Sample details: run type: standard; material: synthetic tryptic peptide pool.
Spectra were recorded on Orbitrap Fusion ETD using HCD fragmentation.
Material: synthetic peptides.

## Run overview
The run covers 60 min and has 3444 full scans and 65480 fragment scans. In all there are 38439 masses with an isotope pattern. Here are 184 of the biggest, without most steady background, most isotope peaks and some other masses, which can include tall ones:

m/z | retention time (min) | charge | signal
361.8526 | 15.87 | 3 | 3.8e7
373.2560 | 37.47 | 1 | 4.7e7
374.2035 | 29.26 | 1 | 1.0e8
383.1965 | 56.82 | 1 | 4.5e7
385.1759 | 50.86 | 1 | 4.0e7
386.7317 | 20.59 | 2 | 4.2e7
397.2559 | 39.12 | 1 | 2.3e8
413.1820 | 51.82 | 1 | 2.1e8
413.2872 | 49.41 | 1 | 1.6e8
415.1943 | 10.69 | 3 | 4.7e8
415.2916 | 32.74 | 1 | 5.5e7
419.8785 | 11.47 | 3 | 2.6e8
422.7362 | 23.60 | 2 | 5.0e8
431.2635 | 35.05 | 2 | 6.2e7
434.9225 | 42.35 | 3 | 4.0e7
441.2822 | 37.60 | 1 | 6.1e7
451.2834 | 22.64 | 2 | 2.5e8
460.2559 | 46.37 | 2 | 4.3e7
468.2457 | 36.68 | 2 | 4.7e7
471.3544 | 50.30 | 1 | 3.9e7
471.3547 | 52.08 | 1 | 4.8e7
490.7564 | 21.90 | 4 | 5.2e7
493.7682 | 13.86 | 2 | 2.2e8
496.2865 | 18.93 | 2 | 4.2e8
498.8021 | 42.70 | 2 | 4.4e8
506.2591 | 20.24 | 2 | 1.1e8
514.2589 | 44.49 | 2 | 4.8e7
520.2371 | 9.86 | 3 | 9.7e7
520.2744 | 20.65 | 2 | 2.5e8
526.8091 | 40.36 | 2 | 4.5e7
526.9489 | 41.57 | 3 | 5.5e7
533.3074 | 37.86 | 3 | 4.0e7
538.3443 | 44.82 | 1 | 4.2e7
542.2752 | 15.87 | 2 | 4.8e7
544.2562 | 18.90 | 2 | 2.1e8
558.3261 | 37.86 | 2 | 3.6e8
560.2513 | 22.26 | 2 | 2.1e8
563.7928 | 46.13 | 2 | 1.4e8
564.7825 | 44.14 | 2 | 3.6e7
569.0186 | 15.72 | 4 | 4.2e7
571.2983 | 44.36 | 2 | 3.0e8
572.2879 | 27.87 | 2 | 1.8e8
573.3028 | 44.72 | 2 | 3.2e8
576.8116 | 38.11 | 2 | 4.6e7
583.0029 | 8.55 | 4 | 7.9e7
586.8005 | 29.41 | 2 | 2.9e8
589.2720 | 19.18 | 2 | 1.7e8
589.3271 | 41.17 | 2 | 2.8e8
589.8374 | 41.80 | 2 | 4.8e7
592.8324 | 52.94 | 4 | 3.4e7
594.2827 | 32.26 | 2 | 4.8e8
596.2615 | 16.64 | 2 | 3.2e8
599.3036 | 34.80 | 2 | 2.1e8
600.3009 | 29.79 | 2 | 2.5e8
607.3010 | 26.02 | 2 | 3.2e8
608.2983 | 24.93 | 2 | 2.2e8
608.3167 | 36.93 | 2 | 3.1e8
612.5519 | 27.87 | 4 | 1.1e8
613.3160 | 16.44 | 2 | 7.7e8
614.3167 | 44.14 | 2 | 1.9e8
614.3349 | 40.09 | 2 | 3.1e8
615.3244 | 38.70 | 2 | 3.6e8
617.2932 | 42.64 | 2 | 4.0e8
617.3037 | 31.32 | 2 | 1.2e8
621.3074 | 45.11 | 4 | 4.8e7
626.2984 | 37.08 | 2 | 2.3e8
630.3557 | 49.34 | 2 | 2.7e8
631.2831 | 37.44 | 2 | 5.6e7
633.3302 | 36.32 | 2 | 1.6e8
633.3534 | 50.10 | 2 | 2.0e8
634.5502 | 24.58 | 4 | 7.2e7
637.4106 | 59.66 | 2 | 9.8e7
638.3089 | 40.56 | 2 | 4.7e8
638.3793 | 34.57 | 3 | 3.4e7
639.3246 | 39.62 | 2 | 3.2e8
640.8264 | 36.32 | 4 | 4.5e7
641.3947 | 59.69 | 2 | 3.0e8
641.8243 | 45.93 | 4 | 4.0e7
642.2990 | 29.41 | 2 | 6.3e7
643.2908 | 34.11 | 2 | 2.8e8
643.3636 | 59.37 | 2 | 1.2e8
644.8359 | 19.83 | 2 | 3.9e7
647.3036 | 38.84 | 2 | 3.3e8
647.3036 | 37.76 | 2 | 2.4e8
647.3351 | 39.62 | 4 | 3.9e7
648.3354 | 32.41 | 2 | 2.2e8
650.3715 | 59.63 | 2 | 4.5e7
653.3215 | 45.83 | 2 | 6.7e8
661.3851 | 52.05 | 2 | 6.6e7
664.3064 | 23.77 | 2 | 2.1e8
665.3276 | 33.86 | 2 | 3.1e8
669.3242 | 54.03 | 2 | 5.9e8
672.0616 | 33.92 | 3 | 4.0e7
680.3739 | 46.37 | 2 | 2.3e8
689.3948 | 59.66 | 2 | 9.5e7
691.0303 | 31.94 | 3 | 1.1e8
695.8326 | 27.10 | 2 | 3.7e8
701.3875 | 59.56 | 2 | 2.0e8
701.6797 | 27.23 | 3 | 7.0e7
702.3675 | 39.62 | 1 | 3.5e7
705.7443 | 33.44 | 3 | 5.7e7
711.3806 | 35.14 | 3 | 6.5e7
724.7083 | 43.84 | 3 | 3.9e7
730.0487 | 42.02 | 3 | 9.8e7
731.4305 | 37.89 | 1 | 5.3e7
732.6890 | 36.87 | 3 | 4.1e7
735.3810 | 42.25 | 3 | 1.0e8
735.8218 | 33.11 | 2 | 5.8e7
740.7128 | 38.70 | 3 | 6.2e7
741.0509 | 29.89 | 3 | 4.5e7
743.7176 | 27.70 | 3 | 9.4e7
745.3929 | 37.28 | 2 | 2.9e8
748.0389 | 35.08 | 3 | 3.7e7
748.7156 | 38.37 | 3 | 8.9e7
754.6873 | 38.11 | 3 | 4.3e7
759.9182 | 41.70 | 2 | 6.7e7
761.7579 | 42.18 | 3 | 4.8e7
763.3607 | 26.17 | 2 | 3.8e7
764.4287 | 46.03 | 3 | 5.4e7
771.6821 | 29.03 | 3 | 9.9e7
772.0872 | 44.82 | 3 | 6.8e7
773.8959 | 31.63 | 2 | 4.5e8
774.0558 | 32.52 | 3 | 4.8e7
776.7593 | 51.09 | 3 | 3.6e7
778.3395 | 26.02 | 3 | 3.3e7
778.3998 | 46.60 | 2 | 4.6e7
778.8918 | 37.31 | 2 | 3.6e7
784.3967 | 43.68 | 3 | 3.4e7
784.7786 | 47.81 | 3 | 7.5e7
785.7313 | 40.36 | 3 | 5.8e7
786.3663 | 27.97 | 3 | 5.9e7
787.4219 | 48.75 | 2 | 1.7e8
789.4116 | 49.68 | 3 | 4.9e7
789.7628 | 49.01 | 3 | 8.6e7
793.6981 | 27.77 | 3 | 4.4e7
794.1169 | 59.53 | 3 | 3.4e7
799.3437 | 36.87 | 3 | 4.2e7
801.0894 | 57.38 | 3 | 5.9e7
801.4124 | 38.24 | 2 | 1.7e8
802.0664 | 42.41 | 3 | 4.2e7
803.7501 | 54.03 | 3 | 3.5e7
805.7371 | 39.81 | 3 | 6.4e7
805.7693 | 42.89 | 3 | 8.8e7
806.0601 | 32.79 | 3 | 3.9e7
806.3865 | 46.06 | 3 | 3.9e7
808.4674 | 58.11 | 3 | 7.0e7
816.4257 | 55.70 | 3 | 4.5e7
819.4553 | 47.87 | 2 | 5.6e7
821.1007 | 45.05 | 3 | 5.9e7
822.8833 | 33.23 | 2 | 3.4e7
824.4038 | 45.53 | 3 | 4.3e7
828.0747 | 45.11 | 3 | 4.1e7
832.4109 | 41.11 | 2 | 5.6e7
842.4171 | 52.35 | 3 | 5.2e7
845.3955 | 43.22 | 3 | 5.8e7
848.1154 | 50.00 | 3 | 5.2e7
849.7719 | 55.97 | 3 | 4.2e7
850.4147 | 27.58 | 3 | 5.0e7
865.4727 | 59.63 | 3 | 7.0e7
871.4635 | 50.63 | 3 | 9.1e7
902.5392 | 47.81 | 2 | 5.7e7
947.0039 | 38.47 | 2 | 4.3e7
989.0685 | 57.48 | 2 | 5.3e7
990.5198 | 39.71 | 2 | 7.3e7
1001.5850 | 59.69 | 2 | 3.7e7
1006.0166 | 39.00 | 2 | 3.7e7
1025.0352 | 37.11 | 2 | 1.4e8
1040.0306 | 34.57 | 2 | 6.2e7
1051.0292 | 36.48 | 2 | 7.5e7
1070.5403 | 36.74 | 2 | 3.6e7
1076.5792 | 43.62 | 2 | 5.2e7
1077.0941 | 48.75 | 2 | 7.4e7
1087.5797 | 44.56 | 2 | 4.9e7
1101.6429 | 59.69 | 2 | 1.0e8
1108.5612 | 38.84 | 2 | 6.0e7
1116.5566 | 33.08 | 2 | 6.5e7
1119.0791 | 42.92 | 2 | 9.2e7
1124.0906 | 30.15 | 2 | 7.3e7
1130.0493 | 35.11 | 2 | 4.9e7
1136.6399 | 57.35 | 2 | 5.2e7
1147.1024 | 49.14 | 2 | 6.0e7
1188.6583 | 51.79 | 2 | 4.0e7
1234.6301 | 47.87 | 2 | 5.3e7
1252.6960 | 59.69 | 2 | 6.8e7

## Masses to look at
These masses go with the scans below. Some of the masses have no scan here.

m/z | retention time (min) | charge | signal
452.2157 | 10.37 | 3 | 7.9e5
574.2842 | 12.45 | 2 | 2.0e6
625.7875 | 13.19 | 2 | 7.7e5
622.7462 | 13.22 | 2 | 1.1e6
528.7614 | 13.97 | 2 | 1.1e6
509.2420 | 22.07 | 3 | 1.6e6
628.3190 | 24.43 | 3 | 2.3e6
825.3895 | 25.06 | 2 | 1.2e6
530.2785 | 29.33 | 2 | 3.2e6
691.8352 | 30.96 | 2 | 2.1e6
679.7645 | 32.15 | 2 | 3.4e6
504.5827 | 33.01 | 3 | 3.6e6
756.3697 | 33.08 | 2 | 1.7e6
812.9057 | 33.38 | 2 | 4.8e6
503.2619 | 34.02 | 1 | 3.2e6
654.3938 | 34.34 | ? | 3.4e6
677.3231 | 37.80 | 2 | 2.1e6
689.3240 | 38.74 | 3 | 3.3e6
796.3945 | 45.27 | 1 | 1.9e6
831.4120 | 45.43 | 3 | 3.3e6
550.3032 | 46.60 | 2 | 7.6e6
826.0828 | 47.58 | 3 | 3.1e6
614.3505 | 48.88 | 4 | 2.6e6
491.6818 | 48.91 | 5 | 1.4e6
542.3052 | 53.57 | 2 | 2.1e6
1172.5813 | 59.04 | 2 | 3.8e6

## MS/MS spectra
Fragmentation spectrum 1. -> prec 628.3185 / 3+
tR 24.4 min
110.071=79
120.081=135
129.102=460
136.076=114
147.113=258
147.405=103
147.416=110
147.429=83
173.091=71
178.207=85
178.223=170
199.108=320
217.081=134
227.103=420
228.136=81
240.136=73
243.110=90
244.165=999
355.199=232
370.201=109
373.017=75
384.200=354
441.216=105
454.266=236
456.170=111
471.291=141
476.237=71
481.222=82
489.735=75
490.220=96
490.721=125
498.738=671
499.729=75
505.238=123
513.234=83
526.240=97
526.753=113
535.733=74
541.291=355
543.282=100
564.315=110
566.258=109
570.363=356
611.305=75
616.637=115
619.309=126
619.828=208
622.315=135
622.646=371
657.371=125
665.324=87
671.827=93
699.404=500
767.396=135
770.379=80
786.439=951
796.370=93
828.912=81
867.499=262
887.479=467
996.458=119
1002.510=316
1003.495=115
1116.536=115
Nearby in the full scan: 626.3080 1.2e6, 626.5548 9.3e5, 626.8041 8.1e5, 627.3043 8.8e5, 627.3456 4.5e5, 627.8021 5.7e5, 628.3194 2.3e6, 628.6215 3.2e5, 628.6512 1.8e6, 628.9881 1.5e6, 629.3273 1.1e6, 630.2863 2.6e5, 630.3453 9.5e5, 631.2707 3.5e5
Fragment matches: 147.113 = y1 +K, 244.165 = y2 +P, 471.291 = y4 +NL, 570.363 = y5 +V, 699.404 = y6 +E, 786.439 = y7 +S, 887.479 = y8 +T, 1002.510 = y9 +D, 1116.536 = y10 +N, 671.827 = y12++ +PE, 828.912 = y15++ +KVS, 227.103 = b2 +PE, 355.199 = b3 +K, 454.266 = b4 +V, 541.291 = b5 +S, 767.396 = b7 +PE, 384.200 = b7++, 441.216 = b8++ +N, 996.458 = b9 +D, 498.738 = b9++, 129.102 = y1-H2O, 489.735 = b9-H2O++, 490.220 = b9-NH3++, 199.108 = a2, 622.315 = prec-H2O+++, 622.646 = prec-NH3+++, 217.081 = int(DT), 228.136 = int(NL), 456.170 = int(PEND)
Best match: PEKVSPENDTSEVNLPK
Match confidence: 99%

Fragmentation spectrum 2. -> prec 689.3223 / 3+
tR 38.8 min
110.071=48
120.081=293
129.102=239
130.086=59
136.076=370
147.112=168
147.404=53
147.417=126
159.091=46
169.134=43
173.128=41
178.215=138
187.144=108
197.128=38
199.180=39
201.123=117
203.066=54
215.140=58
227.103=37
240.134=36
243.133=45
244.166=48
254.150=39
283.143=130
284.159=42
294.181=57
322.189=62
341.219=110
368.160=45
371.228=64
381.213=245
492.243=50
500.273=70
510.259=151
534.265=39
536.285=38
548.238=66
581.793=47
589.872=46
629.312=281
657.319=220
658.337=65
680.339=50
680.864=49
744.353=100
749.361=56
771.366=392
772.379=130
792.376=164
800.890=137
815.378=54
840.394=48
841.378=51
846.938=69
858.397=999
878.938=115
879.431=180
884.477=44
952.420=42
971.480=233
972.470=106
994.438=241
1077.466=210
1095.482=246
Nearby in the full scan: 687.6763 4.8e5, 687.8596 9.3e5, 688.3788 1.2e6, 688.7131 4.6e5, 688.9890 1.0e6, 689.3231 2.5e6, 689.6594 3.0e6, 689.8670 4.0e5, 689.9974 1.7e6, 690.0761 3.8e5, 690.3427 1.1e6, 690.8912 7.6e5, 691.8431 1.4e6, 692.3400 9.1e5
Fragment matches: 147.112 = y1 +K, 294.181 = y2 +F, 381.213 = y3 +S, 510.259 = y4 +E, 657.319 = y5 +F, 771.366 = y6 +N, 858.397 = y7 +S, 971.480 = y8 +L, 371.228 = b3 +KEI, 500.273 = b4 +E, 629.312 = b5 +E, 792.376 = b6 +Y, 994.438 = b8 +SD, 1095.482 = b9 +T, 129.102 = y1-H2O, 130.086 = y1-NH3, 492.243 = y4-H2O, 840.394 = y7-H2O, 841.378 = y7-NH3, 240.134 = b2-H2O, 1077.466 = b9-H2O, 173.128 = int(LS-CO), 187.144 = int(TL-CO), 197.128 = int(TL-H2O), 201.123 = int(LS), 203.066 = int(SD), 215.140 = int(TL), 243.133 = int(EI), 120.081 = immonium F, 136.076 = immonium Y, 772.379 = y6 iso1, 972.470 = y8 iso1
Best match: KEIEEYSDTLSNFESFK
Match confidence: 99%

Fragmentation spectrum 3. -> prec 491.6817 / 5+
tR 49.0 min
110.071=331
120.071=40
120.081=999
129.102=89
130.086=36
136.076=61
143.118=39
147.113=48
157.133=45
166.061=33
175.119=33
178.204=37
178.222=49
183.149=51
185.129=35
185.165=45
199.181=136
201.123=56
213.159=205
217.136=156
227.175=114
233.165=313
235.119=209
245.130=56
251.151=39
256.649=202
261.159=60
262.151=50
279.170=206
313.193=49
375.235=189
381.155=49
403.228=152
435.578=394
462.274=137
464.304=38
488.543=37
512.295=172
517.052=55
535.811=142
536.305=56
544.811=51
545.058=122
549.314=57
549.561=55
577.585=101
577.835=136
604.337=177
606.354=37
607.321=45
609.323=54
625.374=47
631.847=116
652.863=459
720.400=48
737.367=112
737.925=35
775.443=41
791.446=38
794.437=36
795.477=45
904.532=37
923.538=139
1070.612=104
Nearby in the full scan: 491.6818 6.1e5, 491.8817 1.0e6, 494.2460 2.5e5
Fragment matches: 175.119 = y1 +R, 262.151 = y2 +S, 375.235 = y3 +I, 512.295 = y4 +H, 256.649 = y4++, 625.374 = y5 +L, 313.193 = y5++, 795.477 = y7 +GL, 923.538 = y9 +GA, 462.274 = y9++, 1070.612 = y10 +F, 535.811 = y10++, 604.337 = y11++ +H, 403.228 = y11+++, 652.863 = y12++ +P, 435.578 = y12+++, 737.925 = y14++ +AV, 261.159 = b2 +FL, 737.367 = b6-NH3, 233.165 = a2, 157.133 = int(LA-CO), 185.129 = int(LA), 199.181 = int(LL-CO), 201.123 = int(IS), 227.175 = int(LL), 235.119 = int(PH), 251.151 = int(HL), 381.155 = int(ENH), 110.071 = immonium H, 120.081 = immonium F, 536.305 = y10++ iso1
Best match: FLENHLLLAVPHFGAGLLHISR
Match confidence: 99%

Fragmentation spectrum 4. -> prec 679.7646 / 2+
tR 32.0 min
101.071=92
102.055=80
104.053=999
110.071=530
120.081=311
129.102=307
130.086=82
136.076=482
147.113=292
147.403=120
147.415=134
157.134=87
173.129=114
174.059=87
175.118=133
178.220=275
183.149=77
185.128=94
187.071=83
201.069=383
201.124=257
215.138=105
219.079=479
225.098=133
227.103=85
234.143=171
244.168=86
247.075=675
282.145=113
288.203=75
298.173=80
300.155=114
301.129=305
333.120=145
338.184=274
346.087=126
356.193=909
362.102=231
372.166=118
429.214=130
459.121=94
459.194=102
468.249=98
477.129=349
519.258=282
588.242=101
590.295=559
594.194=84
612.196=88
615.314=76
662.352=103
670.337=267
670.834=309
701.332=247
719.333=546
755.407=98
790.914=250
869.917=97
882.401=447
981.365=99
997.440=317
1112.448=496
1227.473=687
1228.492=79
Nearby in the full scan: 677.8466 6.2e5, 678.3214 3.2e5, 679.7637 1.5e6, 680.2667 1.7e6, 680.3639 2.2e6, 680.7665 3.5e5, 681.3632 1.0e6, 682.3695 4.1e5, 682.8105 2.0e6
Fragment matches: 356.193 = y3 +HSL, 519.258 = y4 +Y, 590.295 = y5 +A, 719.333 = y6 +E, 882.401 = y7 +Y, 1112.448 = y9 +DD, 247.075 = b2 +MD, 362.102 = b3 +D, 477.129 = b4 +D, 201.124 = y2-H2O, 338.184 = y3-H2O, 701.332 = y6-H2O, 459.121 = b4-H2O, 219.079 = a2, 225.098 = int(HS), 301.129 = int(YH), 346.087 = int(DDD), 372.166 = int(AYH), 459.194 = int(AYHS), 102.055 = immonium E, 104.053 = immonium M, 110.071 = immonium H, 136.076 = immonium Y
Best match: MDDDYEAYHSL
Match confidence: 99%

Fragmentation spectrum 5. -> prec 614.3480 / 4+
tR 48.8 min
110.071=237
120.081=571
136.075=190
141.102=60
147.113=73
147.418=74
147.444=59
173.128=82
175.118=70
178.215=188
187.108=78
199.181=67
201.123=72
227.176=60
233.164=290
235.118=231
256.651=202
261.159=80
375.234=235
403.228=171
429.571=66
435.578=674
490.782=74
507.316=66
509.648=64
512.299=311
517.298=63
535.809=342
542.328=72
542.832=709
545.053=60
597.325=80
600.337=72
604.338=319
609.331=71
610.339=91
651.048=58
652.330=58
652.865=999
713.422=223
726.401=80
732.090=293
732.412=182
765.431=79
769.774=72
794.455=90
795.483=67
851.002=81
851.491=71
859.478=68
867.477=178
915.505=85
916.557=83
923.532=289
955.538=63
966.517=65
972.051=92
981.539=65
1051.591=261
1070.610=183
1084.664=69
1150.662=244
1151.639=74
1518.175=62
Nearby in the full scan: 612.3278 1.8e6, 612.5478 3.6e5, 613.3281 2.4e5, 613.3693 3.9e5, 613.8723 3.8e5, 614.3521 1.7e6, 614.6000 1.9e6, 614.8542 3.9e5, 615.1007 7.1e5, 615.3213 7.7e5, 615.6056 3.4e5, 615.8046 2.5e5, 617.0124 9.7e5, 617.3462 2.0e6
The same neutral mass as scan 3, at another charge and at about the same time. Shared peaks include that scan's y7, y9, y10, y10++, y11++, y11+++, y12++ and y12+++.
Fragment matches: 175.118 = y1 +R, 375.234 = y3 +IS, 512.299 = y4 +H, 256.651 = y4++, 795.483 = y7 +GLL, 923.532 = y9 +GA, 1070.610 = y10 +F, 535.809 = y10++, 604.338 = y11++ +H, 403.228 = y11+++, 652.865 = y12++ +P, 435.578 = y12+++, 794.455 = y15++ +LAV, 851.002 = y16++ +L, 651.048 = y18+++ +HL, 769.774 = y21+++ +LEN, 261.159 = b2 +FL, 867.477 = b7, 490.782 = b8++ +L, 1051.591 = b9 +A, 1150.662 = b10 +V, 915.505 = b17++, 972.051 = b18++ +L, 517.298 = b9-H2O++, 233.164 = a2, 173.128 = int(IS-CO), 199.181 = int(LL-CO), 201.123 = int(IS), 227.176 = int(LL), 235.118 = int(PH), 110.071 = immonium H, 120.081 = immonium F, 851.491 = y16++ iso1
Best match: FLENHLLLAVPHFGAGLLHISR
Match confidence: 99%

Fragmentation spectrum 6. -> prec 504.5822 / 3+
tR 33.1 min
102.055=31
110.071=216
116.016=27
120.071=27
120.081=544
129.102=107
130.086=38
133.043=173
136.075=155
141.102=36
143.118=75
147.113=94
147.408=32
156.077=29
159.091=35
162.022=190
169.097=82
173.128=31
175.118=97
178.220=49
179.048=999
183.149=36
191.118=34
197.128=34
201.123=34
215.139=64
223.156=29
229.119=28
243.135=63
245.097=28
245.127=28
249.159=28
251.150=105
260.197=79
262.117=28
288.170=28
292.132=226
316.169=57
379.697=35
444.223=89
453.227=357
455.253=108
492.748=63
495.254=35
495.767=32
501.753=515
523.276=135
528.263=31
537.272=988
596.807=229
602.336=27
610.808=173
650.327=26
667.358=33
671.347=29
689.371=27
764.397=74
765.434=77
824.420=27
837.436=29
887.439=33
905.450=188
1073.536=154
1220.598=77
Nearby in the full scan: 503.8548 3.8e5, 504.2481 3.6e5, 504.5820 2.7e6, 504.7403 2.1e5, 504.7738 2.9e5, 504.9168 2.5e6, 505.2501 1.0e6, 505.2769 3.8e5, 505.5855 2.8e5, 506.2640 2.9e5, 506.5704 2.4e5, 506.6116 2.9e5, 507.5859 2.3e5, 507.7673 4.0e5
Fragment matches: 179.048 = y1 +C[Carbamidomethyl], 292.132 = y2 +L, 251.150 = b2 +HL, 602.336 = b5 +LTH, 689.371 = b6 +S, 905.450 = b8 +SE, 453.227 = b8++, 501.753 = b9++ +P, 1073.536 = b10 +A, 537.272 = b10++, 1220.598 = b11 +F, 610.808 = b11++, 379.697 = b7-H2O++, 887.439 = b8-H2O, 444.223 = b8-H2O++, 492.748 = b9-H2O++, 528.263 = b10-H2O++, 223.156 = a2, 141.102 = int(PA-CO), 169.097 = int(PA), 197.128 = int(LT-H2O), 215.139 = int(LT), 316.169 = int(PAF), 102.055 = immonium E, 110.071 = immonium H, 120.081 = immonium F, 133.043 = immonium C(cam)
Best match: HLLTHSSEPAFLC[Carbamidomethyl]
Match confidence: 99%

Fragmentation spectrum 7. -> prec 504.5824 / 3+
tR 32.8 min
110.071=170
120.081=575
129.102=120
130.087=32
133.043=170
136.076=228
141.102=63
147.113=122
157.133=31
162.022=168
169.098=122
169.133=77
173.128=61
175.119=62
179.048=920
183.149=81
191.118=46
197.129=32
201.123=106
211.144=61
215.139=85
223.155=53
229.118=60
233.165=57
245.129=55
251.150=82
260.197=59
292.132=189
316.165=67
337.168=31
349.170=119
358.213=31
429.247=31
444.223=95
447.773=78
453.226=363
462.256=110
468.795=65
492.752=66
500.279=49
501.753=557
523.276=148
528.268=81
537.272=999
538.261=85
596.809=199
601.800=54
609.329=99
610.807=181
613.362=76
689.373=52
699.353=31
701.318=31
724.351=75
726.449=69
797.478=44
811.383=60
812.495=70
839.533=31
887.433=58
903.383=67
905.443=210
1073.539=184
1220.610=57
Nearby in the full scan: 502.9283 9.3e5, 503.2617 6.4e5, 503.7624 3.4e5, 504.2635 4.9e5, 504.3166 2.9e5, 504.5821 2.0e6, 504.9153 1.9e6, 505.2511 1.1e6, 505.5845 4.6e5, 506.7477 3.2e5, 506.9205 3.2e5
Same precursor as scan 6 and at about the same time. The peaks in common include that scan's b8++, b9++, b10, b10++, b11, b11++, y1 and y2.
Fragment matches: 179.048 = y1 +C[Carbamidomethyl], 292.132 = y2 +L, 251.150 = b2 +HL, 689.373 = b6, 905.443 = b8 +SE, 453.226 = b8++, 501.753 = b9++ +P, 1073.539 = b10 +A, 537.272 = b10++, 1220.610 = b11 +F, 610.807 = b11++, 887.433 = b8-H2O, 444.223 = b8-H2O++, 492.752 = b9-H2O++, 528.268 = b10-H2O++, 601.800 = b11-H2O++, 223.155 = a2, 141.102 = int(PA-CO), 169.098 = int(PA), 197.129 = int(LT-H2O), 215.139 = int(LT), 316.165 = int(PAF), 429.247 = int(PAFL), 110.071 = immonium H, 120.081 = immonium F, 133.043 = immonium C(cam)
Best match: HLLTHSSEPAFLC[Carbamidomethyl]
Match confidence: 99%

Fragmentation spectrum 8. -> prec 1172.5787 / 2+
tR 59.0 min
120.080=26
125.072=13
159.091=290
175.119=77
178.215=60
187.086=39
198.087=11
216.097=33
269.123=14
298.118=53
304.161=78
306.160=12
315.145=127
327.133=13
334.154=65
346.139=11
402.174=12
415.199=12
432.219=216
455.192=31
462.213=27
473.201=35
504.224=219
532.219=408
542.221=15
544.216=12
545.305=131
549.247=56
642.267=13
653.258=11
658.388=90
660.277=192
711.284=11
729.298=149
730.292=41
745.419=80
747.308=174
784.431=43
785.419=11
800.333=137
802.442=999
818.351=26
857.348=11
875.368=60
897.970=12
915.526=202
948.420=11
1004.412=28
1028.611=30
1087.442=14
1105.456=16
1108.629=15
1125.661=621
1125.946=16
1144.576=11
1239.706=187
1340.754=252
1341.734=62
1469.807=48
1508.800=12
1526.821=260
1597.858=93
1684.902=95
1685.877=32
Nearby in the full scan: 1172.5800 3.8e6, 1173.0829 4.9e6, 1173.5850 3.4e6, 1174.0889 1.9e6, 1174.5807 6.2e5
Fragment matches: 175.119 = y1 +R, 304.161 = y2 +E, 432.219 = y3 +Q, 545.305 = y4 +I, 658.388 = y5 +L, 745.419 = y6 +S, 802.442 = y7 +G, 915.526 = y8 +I, 1028.611 = y9 +L, 1125.661 = y10 +P, 1239.706 = y11 +N, 1340.754 = y12 +T, 1469.807 = y13 +E, 1526.821 = y14 +G, 1597.858 = y15 +A, 1684.902 = y16 +S, 346.139 = b3 +[Gln->pyro-Glu]-QSF, 532.219 = b4 +W, 660.277 = b5 +Q, 747.308 = b6 +S, 818.351 = b7 +A, 875.368 = b8 +G, 1004.412 = b9 +E, 1105.456 = b10 +T, 415.199 = y3-NH3, 784.431 = y7-H2O, 785.419 = y7-NH3, 1108.629 = y10-NH3, 1508.800 = y14-H2O, 897.970 = y17-H2O++, 642.267 = b5-H2O, 729.298 = b6-H2O, 800.333 = b7-H2O, 1087.442 = b10-H2O, 504.224 = a4, 198.087 = int(QS-H2O), 216.097 = int(QS), 306.160 = int(FW-CO), 315.145 = int(WQ), 334.154 = int(FW), 402.174 = int(WQS), 462.213 = int(FWQ), 549.247 = int(SFWQ), 120.080 = immonium F, 159.091 = immonium W, 730.292 = b6-H2O iso1, 1685.877 = y16 iso1
Best match: [Gln->pyro-Glu]-QSFWQSAGETNPLIGSLIQER
Match confidence: 99%

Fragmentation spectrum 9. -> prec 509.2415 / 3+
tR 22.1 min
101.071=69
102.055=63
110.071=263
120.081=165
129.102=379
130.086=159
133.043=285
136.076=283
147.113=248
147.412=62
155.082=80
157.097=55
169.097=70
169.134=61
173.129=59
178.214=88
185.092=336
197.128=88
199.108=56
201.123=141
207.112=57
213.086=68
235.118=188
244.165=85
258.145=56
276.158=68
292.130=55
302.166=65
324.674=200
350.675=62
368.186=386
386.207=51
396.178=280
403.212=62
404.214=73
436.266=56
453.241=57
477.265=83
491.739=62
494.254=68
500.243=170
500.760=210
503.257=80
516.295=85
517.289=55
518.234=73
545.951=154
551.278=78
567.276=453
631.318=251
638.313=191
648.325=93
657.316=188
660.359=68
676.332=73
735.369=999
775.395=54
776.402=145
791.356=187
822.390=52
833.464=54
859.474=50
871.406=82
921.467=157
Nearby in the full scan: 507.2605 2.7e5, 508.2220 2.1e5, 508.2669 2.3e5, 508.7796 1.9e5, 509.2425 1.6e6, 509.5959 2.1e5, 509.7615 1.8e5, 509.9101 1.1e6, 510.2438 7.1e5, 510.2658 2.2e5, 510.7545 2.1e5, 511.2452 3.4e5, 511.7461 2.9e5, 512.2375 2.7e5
Fragment matches: 147.113 = y1 +K, 276.158 = y2 +E, 404.214 = y3 +Q, 567.276 = y4 +Y, 638.313 = y5 +A, 735.369 = y6 +P, 368.186 = y6++, 657.316 = y11++, 213.086 = b2 +DP, 518.234 = b5 +PHA, 631.318 = b6 +L, 791.356 = b7 +C[Carbamidomethyl], 396.178 = b7++, 129.102 = y1-H2O, 130.086 = y1-NH3, 258.145 = y2-H2O, 386.207 = y3-H2O, 292.130 = b3-H2O, 185.092 = a2, 169.097 = int(PA), 235.118 = int(PH), 403.212 = int(PPHA), 516.295 = int(PPHAL), 676.332 = int(PPHALC[Carbamidomethyl]), 101.071 = immonium Q, 102.055 = immonium E, 110.071 = immonium H, 133.043 = immonium C(cam), 136.076 = immonium Y
Best match: DPPHALC[Carbamidomethyl]PAYQEK
Match confidence: 99%

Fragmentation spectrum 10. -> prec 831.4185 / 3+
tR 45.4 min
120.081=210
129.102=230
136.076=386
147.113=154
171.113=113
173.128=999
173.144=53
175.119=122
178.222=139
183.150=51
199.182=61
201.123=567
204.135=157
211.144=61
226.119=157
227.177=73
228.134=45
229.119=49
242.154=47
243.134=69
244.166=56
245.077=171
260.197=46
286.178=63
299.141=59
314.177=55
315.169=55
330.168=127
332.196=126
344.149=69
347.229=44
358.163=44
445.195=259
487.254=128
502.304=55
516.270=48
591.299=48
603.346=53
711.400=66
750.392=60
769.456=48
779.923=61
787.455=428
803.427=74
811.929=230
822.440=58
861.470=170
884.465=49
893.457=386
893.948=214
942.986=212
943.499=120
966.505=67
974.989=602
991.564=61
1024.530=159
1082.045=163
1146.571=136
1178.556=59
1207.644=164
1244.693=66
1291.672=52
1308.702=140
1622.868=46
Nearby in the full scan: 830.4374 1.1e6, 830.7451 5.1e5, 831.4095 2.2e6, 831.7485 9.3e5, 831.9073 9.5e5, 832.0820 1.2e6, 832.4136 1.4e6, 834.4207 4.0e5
Fragment matches: 147.113 = y1 +K, 204.135 = y2 +G, 332.196 = y3 +Q, 502.304 = y5 +GL, 603.346 = y6 +T, 750.392 = y7 +M[Oxidation], 991.564 = y9 +LK, 1207.644 = y11 +SE, 1308.702 = y12 +T, 711.400 = y13++ +L, 1622.868 = y15 +SN, 811.929 = y15++, 893.457 = y16++ +Y, 974.989 = y17++ +Y, 1024.530 = y18++ +V, 1082.045 = y19++ +D, 1146.571 = y20++ +E, 201.123 = b2 +SL, 330.168 = b3 +E, 445.195 = b4 +D, 129.102 = y1-H2O, 315.169 = y3-NH3, 243.134 = y5-NH3++, 861.470 = y8-NH3, 1244.693 = y12-CH4SO, 1291.672 = y12-NH3, 779.923 = y15-CH4SO++, 803.427 = y15-NH3++, 884.465 = y16-H2O++, 942.986 = y17-CH4SO++, 966.505 = y17-NH3++, 173.128 = a2, 171.113 = int(GL), 228.134 = int(NL), 242.154 = int(LQ), 245.077 = int(ED), 344.149 = int(EDV), 358.163 = int(LED), 136.076 = immonium Y, 893.948 = y16++ iso1, 943.499 = y17-CH4SO++ iso1
Best match: SLEDVYYSNLTSELKM[Oxidation]TGLQGK
Match confidence: 90%

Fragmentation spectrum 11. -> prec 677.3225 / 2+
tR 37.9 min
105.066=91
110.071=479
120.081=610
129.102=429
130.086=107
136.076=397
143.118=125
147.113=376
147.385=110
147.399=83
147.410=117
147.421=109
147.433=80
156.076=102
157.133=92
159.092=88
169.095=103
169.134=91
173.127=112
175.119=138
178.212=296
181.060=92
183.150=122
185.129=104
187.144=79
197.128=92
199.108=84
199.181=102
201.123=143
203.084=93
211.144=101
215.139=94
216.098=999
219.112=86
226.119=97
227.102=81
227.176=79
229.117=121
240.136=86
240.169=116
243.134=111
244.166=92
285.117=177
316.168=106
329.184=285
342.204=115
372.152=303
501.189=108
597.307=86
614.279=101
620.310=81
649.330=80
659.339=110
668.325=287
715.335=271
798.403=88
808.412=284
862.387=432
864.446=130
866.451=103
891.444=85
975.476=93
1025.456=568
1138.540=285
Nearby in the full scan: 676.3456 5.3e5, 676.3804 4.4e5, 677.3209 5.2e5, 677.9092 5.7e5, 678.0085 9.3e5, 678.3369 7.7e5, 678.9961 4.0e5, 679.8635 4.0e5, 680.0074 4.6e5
Fragment matches: 285.117 = y2 +HE, 372.152 = y3 +S, 501.189 = y4 +E, 614.279 = y5 +L, 715.335 = y6 +T, 862.387 = y7 +F, 1025.456 = y8 +Y, 1138.540 = y9 +I, 216.098 = b2 +SQ, 329.184 = b3 +I, 668.325 = prec-H2O++, 187.144 = int(TL-CO), 197.128 = int(TL-H2O), 215.139 = int(TL), 243.134 = int(LE), 110.071 = immonium H, 120.081 = immonium F, 136.076 = immonium Y
Best match: SQIYFTLESHE
Match confidence: 99%

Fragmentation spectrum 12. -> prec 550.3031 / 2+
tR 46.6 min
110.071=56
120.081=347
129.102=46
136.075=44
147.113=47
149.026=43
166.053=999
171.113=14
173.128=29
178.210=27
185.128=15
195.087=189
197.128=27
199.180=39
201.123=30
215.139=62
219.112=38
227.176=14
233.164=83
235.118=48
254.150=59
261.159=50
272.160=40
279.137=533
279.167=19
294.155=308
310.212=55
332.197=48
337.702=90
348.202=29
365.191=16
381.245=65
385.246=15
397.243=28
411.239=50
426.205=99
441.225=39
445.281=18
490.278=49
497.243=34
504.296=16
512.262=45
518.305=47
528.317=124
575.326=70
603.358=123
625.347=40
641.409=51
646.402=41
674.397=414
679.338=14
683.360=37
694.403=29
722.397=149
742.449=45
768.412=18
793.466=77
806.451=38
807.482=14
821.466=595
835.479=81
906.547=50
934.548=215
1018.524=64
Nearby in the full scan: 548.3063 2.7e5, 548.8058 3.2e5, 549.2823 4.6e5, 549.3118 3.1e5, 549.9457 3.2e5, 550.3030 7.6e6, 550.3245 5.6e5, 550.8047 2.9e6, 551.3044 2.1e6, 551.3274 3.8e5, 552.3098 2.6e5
Fragment matches: 166.053 = y1 +M[Oxidation], 279.137 = y2 +I, 426.205 = y3 +F, 497.243 = y4 +A, 806.451 = y7 +PVL, 195.087 = b2 +GH, 294.155 = b3 +V, 490.278 = b5 +PV, 603.358 = b6 +L, 674.397 = b7 +A, 337.702 = b7++, 821.466 = b8 +F, 411.239 = b8++, 934.548 = b9 +I, 215.139 = y2-CH4SO, 742.449 = y7-CH4SO, 646.402 = a7, 793.466 = a8, 906.547 = a9, 518.305 = prec-CH4SO++, 185.128 = int(LA), 197.128 = int(VP), 219.112 = int(AF), 233.164 = int(FI-CO), 261.159 = int(FI), 310.212 = int(PVL), 332.197 = int(LAF), 381.245 = int(PVLA), 445.281 = int(LAFI), 528.317 = int(PVLAF), 641.409 = int(PVLAFI), 110.071 = immonium H, 120.081 = immonium F
Best match: GHVPVLAFIM[Oxidation]
Match confidence: 99%

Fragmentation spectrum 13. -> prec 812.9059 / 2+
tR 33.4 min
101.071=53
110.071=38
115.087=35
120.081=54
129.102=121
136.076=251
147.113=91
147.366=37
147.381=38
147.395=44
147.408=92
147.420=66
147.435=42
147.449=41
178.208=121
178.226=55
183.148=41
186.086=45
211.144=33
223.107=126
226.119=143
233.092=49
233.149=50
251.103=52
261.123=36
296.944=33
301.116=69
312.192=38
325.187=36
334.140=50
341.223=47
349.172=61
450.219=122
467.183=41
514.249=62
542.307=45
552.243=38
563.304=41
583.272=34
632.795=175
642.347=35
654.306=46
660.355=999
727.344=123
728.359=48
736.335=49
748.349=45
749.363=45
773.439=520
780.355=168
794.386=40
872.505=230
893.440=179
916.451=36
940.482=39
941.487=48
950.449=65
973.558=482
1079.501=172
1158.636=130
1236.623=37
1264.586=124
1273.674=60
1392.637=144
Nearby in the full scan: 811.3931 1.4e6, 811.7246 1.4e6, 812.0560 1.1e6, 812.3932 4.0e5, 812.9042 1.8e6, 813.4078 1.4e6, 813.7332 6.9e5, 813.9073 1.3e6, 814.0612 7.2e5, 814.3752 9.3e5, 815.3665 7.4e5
Fragment matches: 147.113 = y1 +K, 349.172 = y3 +SD, 450.219 = y4 +T, 563.304 = y5 +L, 660.355 = y6 +P, 773.439 = y7 +L, 872.505 = y8 +V, 973.558 = y9 +T, 1158.636 = y11 +GQ, 1273.674 = y12 +D, 251.103 = b2 +YS, 467.183 = b4 +TD, 129.102 = y1-H2O, 642.347 = y6-H2O, 542.307 = y10-H2O++, 233.092 = b2-H2O, 334.140 = b3-H2O, 223.107 = a2, 183.148 = int(LP-CO), 186.086 = int(GQ), 211.144 = int(LP), 301.116 = int(DGQ), 312.192 = int(PLT), 514.249 = int(PLTSD), 101.071 = immonium Q, 136.076 = immonium Y
Best match: YSTDGQTVLPLTSDK
Match confidence: 99%

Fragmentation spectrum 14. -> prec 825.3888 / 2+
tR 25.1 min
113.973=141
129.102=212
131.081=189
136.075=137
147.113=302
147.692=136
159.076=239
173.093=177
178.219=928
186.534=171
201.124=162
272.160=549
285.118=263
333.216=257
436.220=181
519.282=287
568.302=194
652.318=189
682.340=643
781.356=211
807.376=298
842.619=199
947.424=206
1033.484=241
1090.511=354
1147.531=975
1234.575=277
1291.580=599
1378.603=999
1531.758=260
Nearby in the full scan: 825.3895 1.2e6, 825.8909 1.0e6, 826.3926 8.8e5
Fragment matches: 147.113 = y1 +K, 333.216 = y3 +SV, 519.282 = y5 +AD, 682.340 = y6 +Y, 1033.484 = y9 +STY, 1090.511 = y10 +G, 1147.531 = y11 +G, 1234.575 = y12 +S, 1291.580 = y13 +G, 1378.603 = y14 +S, 159.076 = b2 +SA, 272.160 = b3 +I, 129.102 = y1-H2O, 131.081 = a2, 201.124 = int(IS), 136.075 = immonium Y
Best match: SAISGSGGSTYYADSVK
Match confidence: 99%

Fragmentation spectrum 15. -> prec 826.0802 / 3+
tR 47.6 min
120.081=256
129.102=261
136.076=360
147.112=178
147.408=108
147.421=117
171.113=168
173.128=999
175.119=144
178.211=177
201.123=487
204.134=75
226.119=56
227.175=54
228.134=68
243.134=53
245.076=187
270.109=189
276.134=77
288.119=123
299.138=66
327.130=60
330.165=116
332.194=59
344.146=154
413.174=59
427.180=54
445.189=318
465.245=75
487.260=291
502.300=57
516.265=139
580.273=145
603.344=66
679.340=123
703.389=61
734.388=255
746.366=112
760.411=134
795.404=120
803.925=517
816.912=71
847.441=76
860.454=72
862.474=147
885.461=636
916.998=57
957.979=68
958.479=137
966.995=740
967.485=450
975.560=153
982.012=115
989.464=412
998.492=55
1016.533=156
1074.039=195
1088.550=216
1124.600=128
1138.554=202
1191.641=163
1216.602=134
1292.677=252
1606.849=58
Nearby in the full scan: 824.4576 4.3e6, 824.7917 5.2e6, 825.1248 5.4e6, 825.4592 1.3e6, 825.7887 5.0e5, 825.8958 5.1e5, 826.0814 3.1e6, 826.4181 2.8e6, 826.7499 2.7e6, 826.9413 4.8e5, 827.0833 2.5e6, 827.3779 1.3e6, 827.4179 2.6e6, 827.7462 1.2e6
Compared with scan 10, this peptide measures about 16.01 Da lighter. Shared peaks include that scan's b2, b3, b4, y1, y2, y3, y5 and y6. Shifted by that mass, divided by the ion's charge: that scan's y7 to 734.388, y9 to 975.560, y11 to 1191.641, y12 to 1292.677, y13++ to 703.389.
Fragment matches: 147.112 = y1 +K, 204.134 = y2 +G, 332.194 = y3 +Q, 502.300 = y5 +GL, 603.344 = y6 +T, 734.388 = y7 +M, 862.474 = y8 +K, 975.560 = y9 +L, 1191.641 = y11 +SE, 1292.677 = y12 +T, 703.389 = y13++ +L, 760.411 = y14++ +N, 1606.849 = y15 +S, 803.925 = y15++, 885.461 = y16++ +Y, 966.995 = y17++ +Y, 1016.533 = y18++ +V, 1074.039 = y19++ +D, 1138.554 = y20++ +E, 201.123 = b2 +SL, 330.165 = b3 +E, 445.189 = b4 +D, 129.102 = y1-H2O, 243.134 = y5-NH3++, 795.404 = y15-NH3++, 957.979 = y17-H2O++, 958.479 = y17-NH3++, 427.180 = b4-H2O, 173.128 = a2, 171.113 = int(GL), 228.134 = int(NL), 245.076 = int(ED), 299.138 = int(YY-CO), 327.130 = int(YY), 344.146 = int(EDV), 136.076 = immonium Y, 967.485 = y17++ iso1
Best match: SLEDVYYSNLTSELKMTGLQGK
Match confidence: 99%

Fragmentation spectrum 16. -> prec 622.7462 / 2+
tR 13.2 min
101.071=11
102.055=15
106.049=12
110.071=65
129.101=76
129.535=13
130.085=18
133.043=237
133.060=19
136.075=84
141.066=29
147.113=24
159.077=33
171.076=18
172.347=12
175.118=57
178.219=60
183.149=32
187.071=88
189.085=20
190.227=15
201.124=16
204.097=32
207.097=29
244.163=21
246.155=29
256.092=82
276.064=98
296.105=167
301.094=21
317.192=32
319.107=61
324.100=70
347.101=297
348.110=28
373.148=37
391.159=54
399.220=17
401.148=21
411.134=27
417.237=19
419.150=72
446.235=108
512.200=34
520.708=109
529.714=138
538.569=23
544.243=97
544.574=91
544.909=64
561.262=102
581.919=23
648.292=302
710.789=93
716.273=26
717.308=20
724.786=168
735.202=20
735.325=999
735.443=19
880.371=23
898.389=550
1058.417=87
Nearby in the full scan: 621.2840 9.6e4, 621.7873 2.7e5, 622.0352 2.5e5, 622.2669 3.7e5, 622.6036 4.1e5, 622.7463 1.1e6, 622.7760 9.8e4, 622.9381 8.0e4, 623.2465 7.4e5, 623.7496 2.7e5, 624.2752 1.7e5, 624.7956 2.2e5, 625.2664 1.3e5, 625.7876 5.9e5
Fragment matches: 175.118 = y1 +R, 246.155 = y2 +A, 317.192 = y3 +A, 446.235 = y4 +E, 561.262 = y5 +D, 648.292 = y6 +S, 735.325 = y7 +S, 898.389 = y8 +Y, 1058.417 = y9 +C[Carbamidomethyl], 529.714 = y9++, 187.071 = b2 +DA, 347.101 = b3 +C[Carbamidomethyl], 717.308 = y7-H2O, 880.371 = y8-H2O, 520.708 = y9-H2O++, 159.077 = a2, 319.107 = a3, 296.105 = int(C[Carbamidomethyl]Y-CO), 324.100 = int(C[Carbamidomethyl]Y), 411.134 = int(C[Carbamidomethyl]YS), 102.055 = immonium E, 133.043 = immonium C(cam), 136.075 = immonium Y, 348.110 = b3 iso1
Best match: DAC[Carbamidomethyl]YSSDEAAR
Match confidence: 99%

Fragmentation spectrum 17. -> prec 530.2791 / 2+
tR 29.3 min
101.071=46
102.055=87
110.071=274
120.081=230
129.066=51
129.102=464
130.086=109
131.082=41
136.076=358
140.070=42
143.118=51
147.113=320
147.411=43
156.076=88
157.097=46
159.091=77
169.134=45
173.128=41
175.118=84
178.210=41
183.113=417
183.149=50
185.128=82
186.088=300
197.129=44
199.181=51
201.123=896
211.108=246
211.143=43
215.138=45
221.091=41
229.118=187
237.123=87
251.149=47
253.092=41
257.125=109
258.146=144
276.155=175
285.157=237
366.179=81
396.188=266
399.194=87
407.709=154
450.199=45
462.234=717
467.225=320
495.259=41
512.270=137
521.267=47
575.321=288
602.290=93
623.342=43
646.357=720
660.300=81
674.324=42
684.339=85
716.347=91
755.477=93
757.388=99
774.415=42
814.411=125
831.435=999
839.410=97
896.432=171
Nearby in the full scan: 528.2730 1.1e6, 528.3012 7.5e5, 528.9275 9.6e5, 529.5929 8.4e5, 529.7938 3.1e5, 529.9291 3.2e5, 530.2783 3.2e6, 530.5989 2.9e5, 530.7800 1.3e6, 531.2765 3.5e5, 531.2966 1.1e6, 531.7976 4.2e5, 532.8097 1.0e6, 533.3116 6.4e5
Fragment matches: 147.113 = y1 +K, 276.155 = y2 +E, 462.234 = y3 +W, 575.321 = y4 +I, 646.357 = y5 +A, 774.415 = y6 +Q, 831.435 = y7 +G, 229.118 = b2 +EV, 129.102 = y1-H2O, 130.086 = y1-NH3, 757.388 = y6-NH3, 814.411 = y7-NH3, 407.709 = y7-NH3++, 211.108 = b2-H2O, 396.188 = b4-H2O, 467.225 = b5-H2O, 102.055 = a1, 201.123 = a2, 258.146 = a3, 521.267 = prec-H2O++, 157.097 = int(VG), 185.128 = int(AI), 186.088 = int(GQ), 257.125 = int(GQA), 285.157 = int(VGQ), 101.071 = immonium Q, 159.091 = immonium W
Best match: EVGQAIWEK
Match confidence: 99%

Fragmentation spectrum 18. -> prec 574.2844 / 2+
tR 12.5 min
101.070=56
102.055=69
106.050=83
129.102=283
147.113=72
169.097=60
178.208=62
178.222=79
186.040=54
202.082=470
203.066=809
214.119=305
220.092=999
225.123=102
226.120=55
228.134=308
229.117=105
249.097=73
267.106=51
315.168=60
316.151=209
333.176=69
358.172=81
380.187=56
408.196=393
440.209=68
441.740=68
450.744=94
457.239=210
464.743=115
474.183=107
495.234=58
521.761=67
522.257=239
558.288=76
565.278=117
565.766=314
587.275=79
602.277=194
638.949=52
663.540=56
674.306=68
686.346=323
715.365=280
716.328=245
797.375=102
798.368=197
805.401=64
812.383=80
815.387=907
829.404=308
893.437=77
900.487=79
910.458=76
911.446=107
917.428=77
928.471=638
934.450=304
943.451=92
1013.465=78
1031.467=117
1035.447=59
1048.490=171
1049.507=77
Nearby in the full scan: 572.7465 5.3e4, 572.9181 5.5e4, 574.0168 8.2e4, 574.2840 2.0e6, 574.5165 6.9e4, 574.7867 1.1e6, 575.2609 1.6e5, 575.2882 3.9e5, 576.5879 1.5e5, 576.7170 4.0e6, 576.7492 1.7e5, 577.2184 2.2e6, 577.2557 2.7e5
Fragment matches: 106.050 = y1 +S, 220.092 = y2 +N, 333.176 = y3 +L, 934.450 = y8, 1048.490 = y9 +N, 214.119 = b2 +VN, 457.239 = b4 +KD, 558.288 = b5 +T, 686.346 = b6 +Q, 815.387 = b7 +E, 408.196 = b7++, 928.471 = b8 +L, 464.743 = b8++, 521.761 = b9++ +N, 202.082 = y2-H2O, 203.066 = y2-NH3, 315.168 = y3-H2O, 316.151 = y3-NH3, 917.428 = y8-NH3, 1031.467 = y9-NH3, 440.209 = b4-NH3, 797.375 = b7-H2O, 798.368 = b7-NH3, 910.458 = b8-H2O, 911.446 = b8-NH3, 900.487 = a8, 565.278 = prec-H2O++, 565.766 = prec-NH3++, 228.134 = int(LN), 358.172 = int(NKD), 474.183 = int(DTQE), 101.070 = immonium Q, 102.055 = immonium E, 1049.507 = y9 iso1
Best match: VNKDTQELNS
Match confidence: 99%

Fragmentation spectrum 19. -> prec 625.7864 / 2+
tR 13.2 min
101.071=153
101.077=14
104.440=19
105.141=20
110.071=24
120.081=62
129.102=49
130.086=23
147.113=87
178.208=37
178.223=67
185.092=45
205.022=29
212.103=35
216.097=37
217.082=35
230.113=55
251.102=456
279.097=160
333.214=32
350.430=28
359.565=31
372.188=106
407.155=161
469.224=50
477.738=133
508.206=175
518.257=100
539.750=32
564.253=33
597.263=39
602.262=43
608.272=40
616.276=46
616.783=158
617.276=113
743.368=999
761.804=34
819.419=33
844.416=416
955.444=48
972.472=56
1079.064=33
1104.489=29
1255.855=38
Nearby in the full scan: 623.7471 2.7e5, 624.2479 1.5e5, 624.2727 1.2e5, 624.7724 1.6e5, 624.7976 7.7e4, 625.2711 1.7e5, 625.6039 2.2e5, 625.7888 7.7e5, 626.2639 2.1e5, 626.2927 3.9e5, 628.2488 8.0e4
Fragment matches: 147.113 = y1 +K, 518.257 = y5, 743.368 = y7 +PQ, 372.188 = y7++, 844.416 = y8 +T, 972.472 = y9 +Q, 279.097 = b2 +DY, 407.155 = b3 +Q, 508.206 = b4 +T, 129.102 = y1-H2O, 130.086 = y1-NH3, 955.444 = y9-NH3, 477.738 = y9-H2O++, 251.102 = a2, 616.783 = prec-H2O++, 617.276 = prec-NH3++, 212.103 = int(QT-H2O), 230.113 = int(QT), 597.263 = int(PQGENA), 101.071 = immonium Q
Best match: DYQTPQGENAK
Match confidence: 99%

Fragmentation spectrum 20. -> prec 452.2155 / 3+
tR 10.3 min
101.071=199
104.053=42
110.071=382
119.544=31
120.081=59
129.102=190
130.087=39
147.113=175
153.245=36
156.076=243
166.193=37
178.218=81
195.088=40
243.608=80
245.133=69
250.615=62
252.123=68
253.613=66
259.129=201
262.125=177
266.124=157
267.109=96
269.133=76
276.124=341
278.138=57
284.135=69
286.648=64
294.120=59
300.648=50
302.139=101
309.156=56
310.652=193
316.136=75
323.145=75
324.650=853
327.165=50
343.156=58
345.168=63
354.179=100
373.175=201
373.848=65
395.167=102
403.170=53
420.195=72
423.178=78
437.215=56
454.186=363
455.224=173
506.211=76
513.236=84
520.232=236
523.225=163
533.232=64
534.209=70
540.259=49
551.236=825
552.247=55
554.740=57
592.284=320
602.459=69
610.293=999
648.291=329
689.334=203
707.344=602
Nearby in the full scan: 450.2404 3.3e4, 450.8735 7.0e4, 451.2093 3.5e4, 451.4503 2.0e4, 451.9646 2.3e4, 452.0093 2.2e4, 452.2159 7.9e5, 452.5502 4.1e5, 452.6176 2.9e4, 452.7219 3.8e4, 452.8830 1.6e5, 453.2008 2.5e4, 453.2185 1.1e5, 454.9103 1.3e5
Fragment matches: 156.076 = y1 +H, 284.135 = y2 +Q, 513.236 = y4 +TQ, 610.293 = y5 +P, 707.344 = y6 +P, 354.179 = y6++, 454.186 = b4, 551.236 = b5 +P, 276.124 = b5++, 648.291 = b6 +P, 324.650 = b6++, 373.175 = b7++ +P, 266.124 = y2-H2O, 267.109 = y2-NH3, 395.167 = y3-NH3, 592.284 = y5-H2O, 689.334 = y6-H2O, 345.168 = y6-H2O++, 533.232 = b5-H2O, 534.209 = b5-NH3, 316.136 = b6-NH3++, 195.088 = int(GH), 309.156 = int(PTQ-H2O), 323.145 = int(GHQ), 327.165 = int(PTQ), 420.195 = int(GHQP), 455.224 = int(PTQQ), 101.071 = immonium Q, 104.053 = immonium M, 110.071 = immonium H, 552.247 = b5 iso1
Best match: MGHQPPPPTQQH
Match confidence: 99%

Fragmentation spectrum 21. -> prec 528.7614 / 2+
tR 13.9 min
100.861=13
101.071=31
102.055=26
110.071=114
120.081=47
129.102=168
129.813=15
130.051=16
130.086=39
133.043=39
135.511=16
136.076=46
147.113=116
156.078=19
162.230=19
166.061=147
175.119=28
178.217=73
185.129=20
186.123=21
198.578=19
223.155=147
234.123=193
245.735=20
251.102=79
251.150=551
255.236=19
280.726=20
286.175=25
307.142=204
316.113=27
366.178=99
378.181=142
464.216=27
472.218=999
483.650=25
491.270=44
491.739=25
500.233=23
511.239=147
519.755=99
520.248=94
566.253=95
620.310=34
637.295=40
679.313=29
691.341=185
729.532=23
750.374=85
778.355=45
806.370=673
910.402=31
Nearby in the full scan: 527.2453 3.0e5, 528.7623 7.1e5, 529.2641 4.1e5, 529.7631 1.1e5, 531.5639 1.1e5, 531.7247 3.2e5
Fragment matches: 147.113 = y1 +K, 307.142 = y2 +C[Carbamidomethyl], 378.181 = y3 +A, 491.270 = y4 +I, 620.310 = y5 +E, 691.341 = y6 +A, 806.370 = y7 +D, 472.218 = y8++ +H, 251.150 = b2 +LH, 366.178 = b3 +D, 566.253 = b5 +AE, 750.374 = b7 +IA, 910.402 = b8 +C[Carbamidomethyl], 129.102 = y1-H2O, 130.086 = y1-NH3, 223.155 = a2, 519.755 = prec-H2O++, 520.248 = prec-NH3++, 185.129 = int(IA), 316.113 = int(DAE), 102.055 = immonium E, 110.071 = immonium H, 133.043 = immonium C(cam)
Best match: LHDAEIAC[Carbamidomethyl]K
Match confidence: 99%

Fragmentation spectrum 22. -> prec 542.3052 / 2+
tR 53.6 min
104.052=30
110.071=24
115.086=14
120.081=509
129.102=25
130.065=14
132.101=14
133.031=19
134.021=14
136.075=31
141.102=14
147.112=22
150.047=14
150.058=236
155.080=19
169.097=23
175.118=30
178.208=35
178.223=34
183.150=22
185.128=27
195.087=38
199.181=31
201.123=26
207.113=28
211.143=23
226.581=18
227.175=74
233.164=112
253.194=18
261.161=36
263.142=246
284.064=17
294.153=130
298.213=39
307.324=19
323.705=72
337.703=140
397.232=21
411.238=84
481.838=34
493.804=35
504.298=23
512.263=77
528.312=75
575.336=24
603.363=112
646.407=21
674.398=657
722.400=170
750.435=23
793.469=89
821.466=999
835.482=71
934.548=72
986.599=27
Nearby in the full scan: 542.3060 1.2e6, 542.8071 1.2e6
Relative to scan 12, this peptide measures about 16.00 Da lighter. The peaks in common include scan 12's b2, b3, b6, b7, b7++, b8, b8++ and b9. Shifted by that mass: scan 12's y1 to 150.058, y2 to 263.142.
Fragment matches: 150.058 = y1 +M, 263.142 = y2 +I, 195.087 = b2 +GH, 294.153 = b3 +V, 603.363 = b6 +PVL, 674.398 = b7 +A, 337.703 = b7++, 821.466 = b8 +F, 411.238 = b8++, 934.548 = b9 +I, 646.407 = a7, 793.469 = a8, 185.128 = int(LA), 233.164 = int(FI-CO), 261.161 = int(FI), 528.312 = int(PVLAF), 104.052 = immonium M, 110.071 = immonium H, 120.081 = immonium F
Best match: GHVPVLAFIM
Match confidence: 99%

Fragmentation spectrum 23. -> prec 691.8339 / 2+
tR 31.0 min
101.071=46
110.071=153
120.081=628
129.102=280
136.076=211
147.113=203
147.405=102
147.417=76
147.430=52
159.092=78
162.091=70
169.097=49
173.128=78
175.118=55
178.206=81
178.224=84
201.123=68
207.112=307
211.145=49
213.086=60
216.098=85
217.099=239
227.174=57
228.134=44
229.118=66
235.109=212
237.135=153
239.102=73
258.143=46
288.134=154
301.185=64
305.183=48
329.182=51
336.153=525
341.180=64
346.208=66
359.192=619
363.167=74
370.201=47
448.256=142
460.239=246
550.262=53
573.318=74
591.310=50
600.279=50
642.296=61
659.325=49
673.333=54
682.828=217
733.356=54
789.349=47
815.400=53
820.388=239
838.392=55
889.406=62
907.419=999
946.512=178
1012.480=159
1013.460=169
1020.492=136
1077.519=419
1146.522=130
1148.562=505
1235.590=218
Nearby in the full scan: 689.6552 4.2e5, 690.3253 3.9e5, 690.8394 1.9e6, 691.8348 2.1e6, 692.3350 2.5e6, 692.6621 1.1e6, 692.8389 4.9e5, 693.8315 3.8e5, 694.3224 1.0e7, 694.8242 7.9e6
Fragment matches: 147.113 = y1 +K, 359.192 = y3 +PD, 460.239 = y4 +T, 573.318 = y5 +I, 733.356 = y6 +C[Carbamidomethyl], 820.388 = y7 +S, 907.419 = y8 +S, 1020.492 = y9 +L, 1077.519 = y10 +G, 1148.562 = y11 +A, 1235.590 = y12 +S, 235.109 = b2 +FS, 363.167 = b4 +AG, 129.102 = y1-H2O, 341.180 = y3-H2O, 889.406 = y8-H2O, 217.099 = b2-H2O, 288.134 = b3-H2O, 207.112 = a2, 682.828 = prec-H2O++, 173.128 = int(LS-CO), 201.123 = int(LS), 213.086 = int(PD), 216.098 = int(SAG), 258.143 = int(GLS), 329.182 = int(SAGL), 120.081 = immonium F
Best match: FSAGLSSC[Carbamidomethyl]ITPDK
Match confidence: 99%

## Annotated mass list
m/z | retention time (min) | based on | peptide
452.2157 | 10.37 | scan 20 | MGHQPPPPTQQH
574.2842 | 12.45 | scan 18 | VNKDTQELNS
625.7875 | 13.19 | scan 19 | DYQTPQGENAK
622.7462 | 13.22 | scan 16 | DAC[Carbamidomethyl]YSSDEAAR
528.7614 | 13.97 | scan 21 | LHDAEIAC[Carbamidomethyl]K
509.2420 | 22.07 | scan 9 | DPPHALC[Carbamidomethyl]PAYQEK
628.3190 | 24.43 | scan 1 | PEKVSPENDTSEVNLPK
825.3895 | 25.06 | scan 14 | SAISGSGGSTYYADSVK
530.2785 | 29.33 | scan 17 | EVGQAIWEK
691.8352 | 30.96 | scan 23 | FSAGLSSC[Carbamidomethyl]ITPDK
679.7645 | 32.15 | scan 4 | MDDDYEAYHSL
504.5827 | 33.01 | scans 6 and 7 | HLLTHSSEPAFLC[Carbamidomethyl]
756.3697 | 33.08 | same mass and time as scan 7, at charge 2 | HLLTHSSEPAFLC[Carbamidomethyl]
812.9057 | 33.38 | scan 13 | YSTDGQTVLPLTSDK
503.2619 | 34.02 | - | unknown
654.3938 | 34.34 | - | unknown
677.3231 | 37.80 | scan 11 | SQIYFTLESHE
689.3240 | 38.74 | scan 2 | KEIEEYSDTLSNFESFK
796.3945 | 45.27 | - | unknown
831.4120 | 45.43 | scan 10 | SLEDVYYSNLTSELKM[Oxidation]TGLQGK
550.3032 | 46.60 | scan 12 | GHVPVLAFIM[Oxidation]
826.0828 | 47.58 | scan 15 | SLEDVYYSNLTSELKMTGLQGK
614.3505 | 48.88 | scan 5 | FLENHLLLAVPHFGAGLLHISR
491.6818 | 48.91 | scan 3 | FLENHLLLAVPHFGAGLLHISR
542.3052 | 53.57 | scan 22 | GHVPVLAFIM
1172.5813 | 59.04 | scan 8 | [Gln->pyro-Glu]-QSFWQSAGETNPLIGSLIQER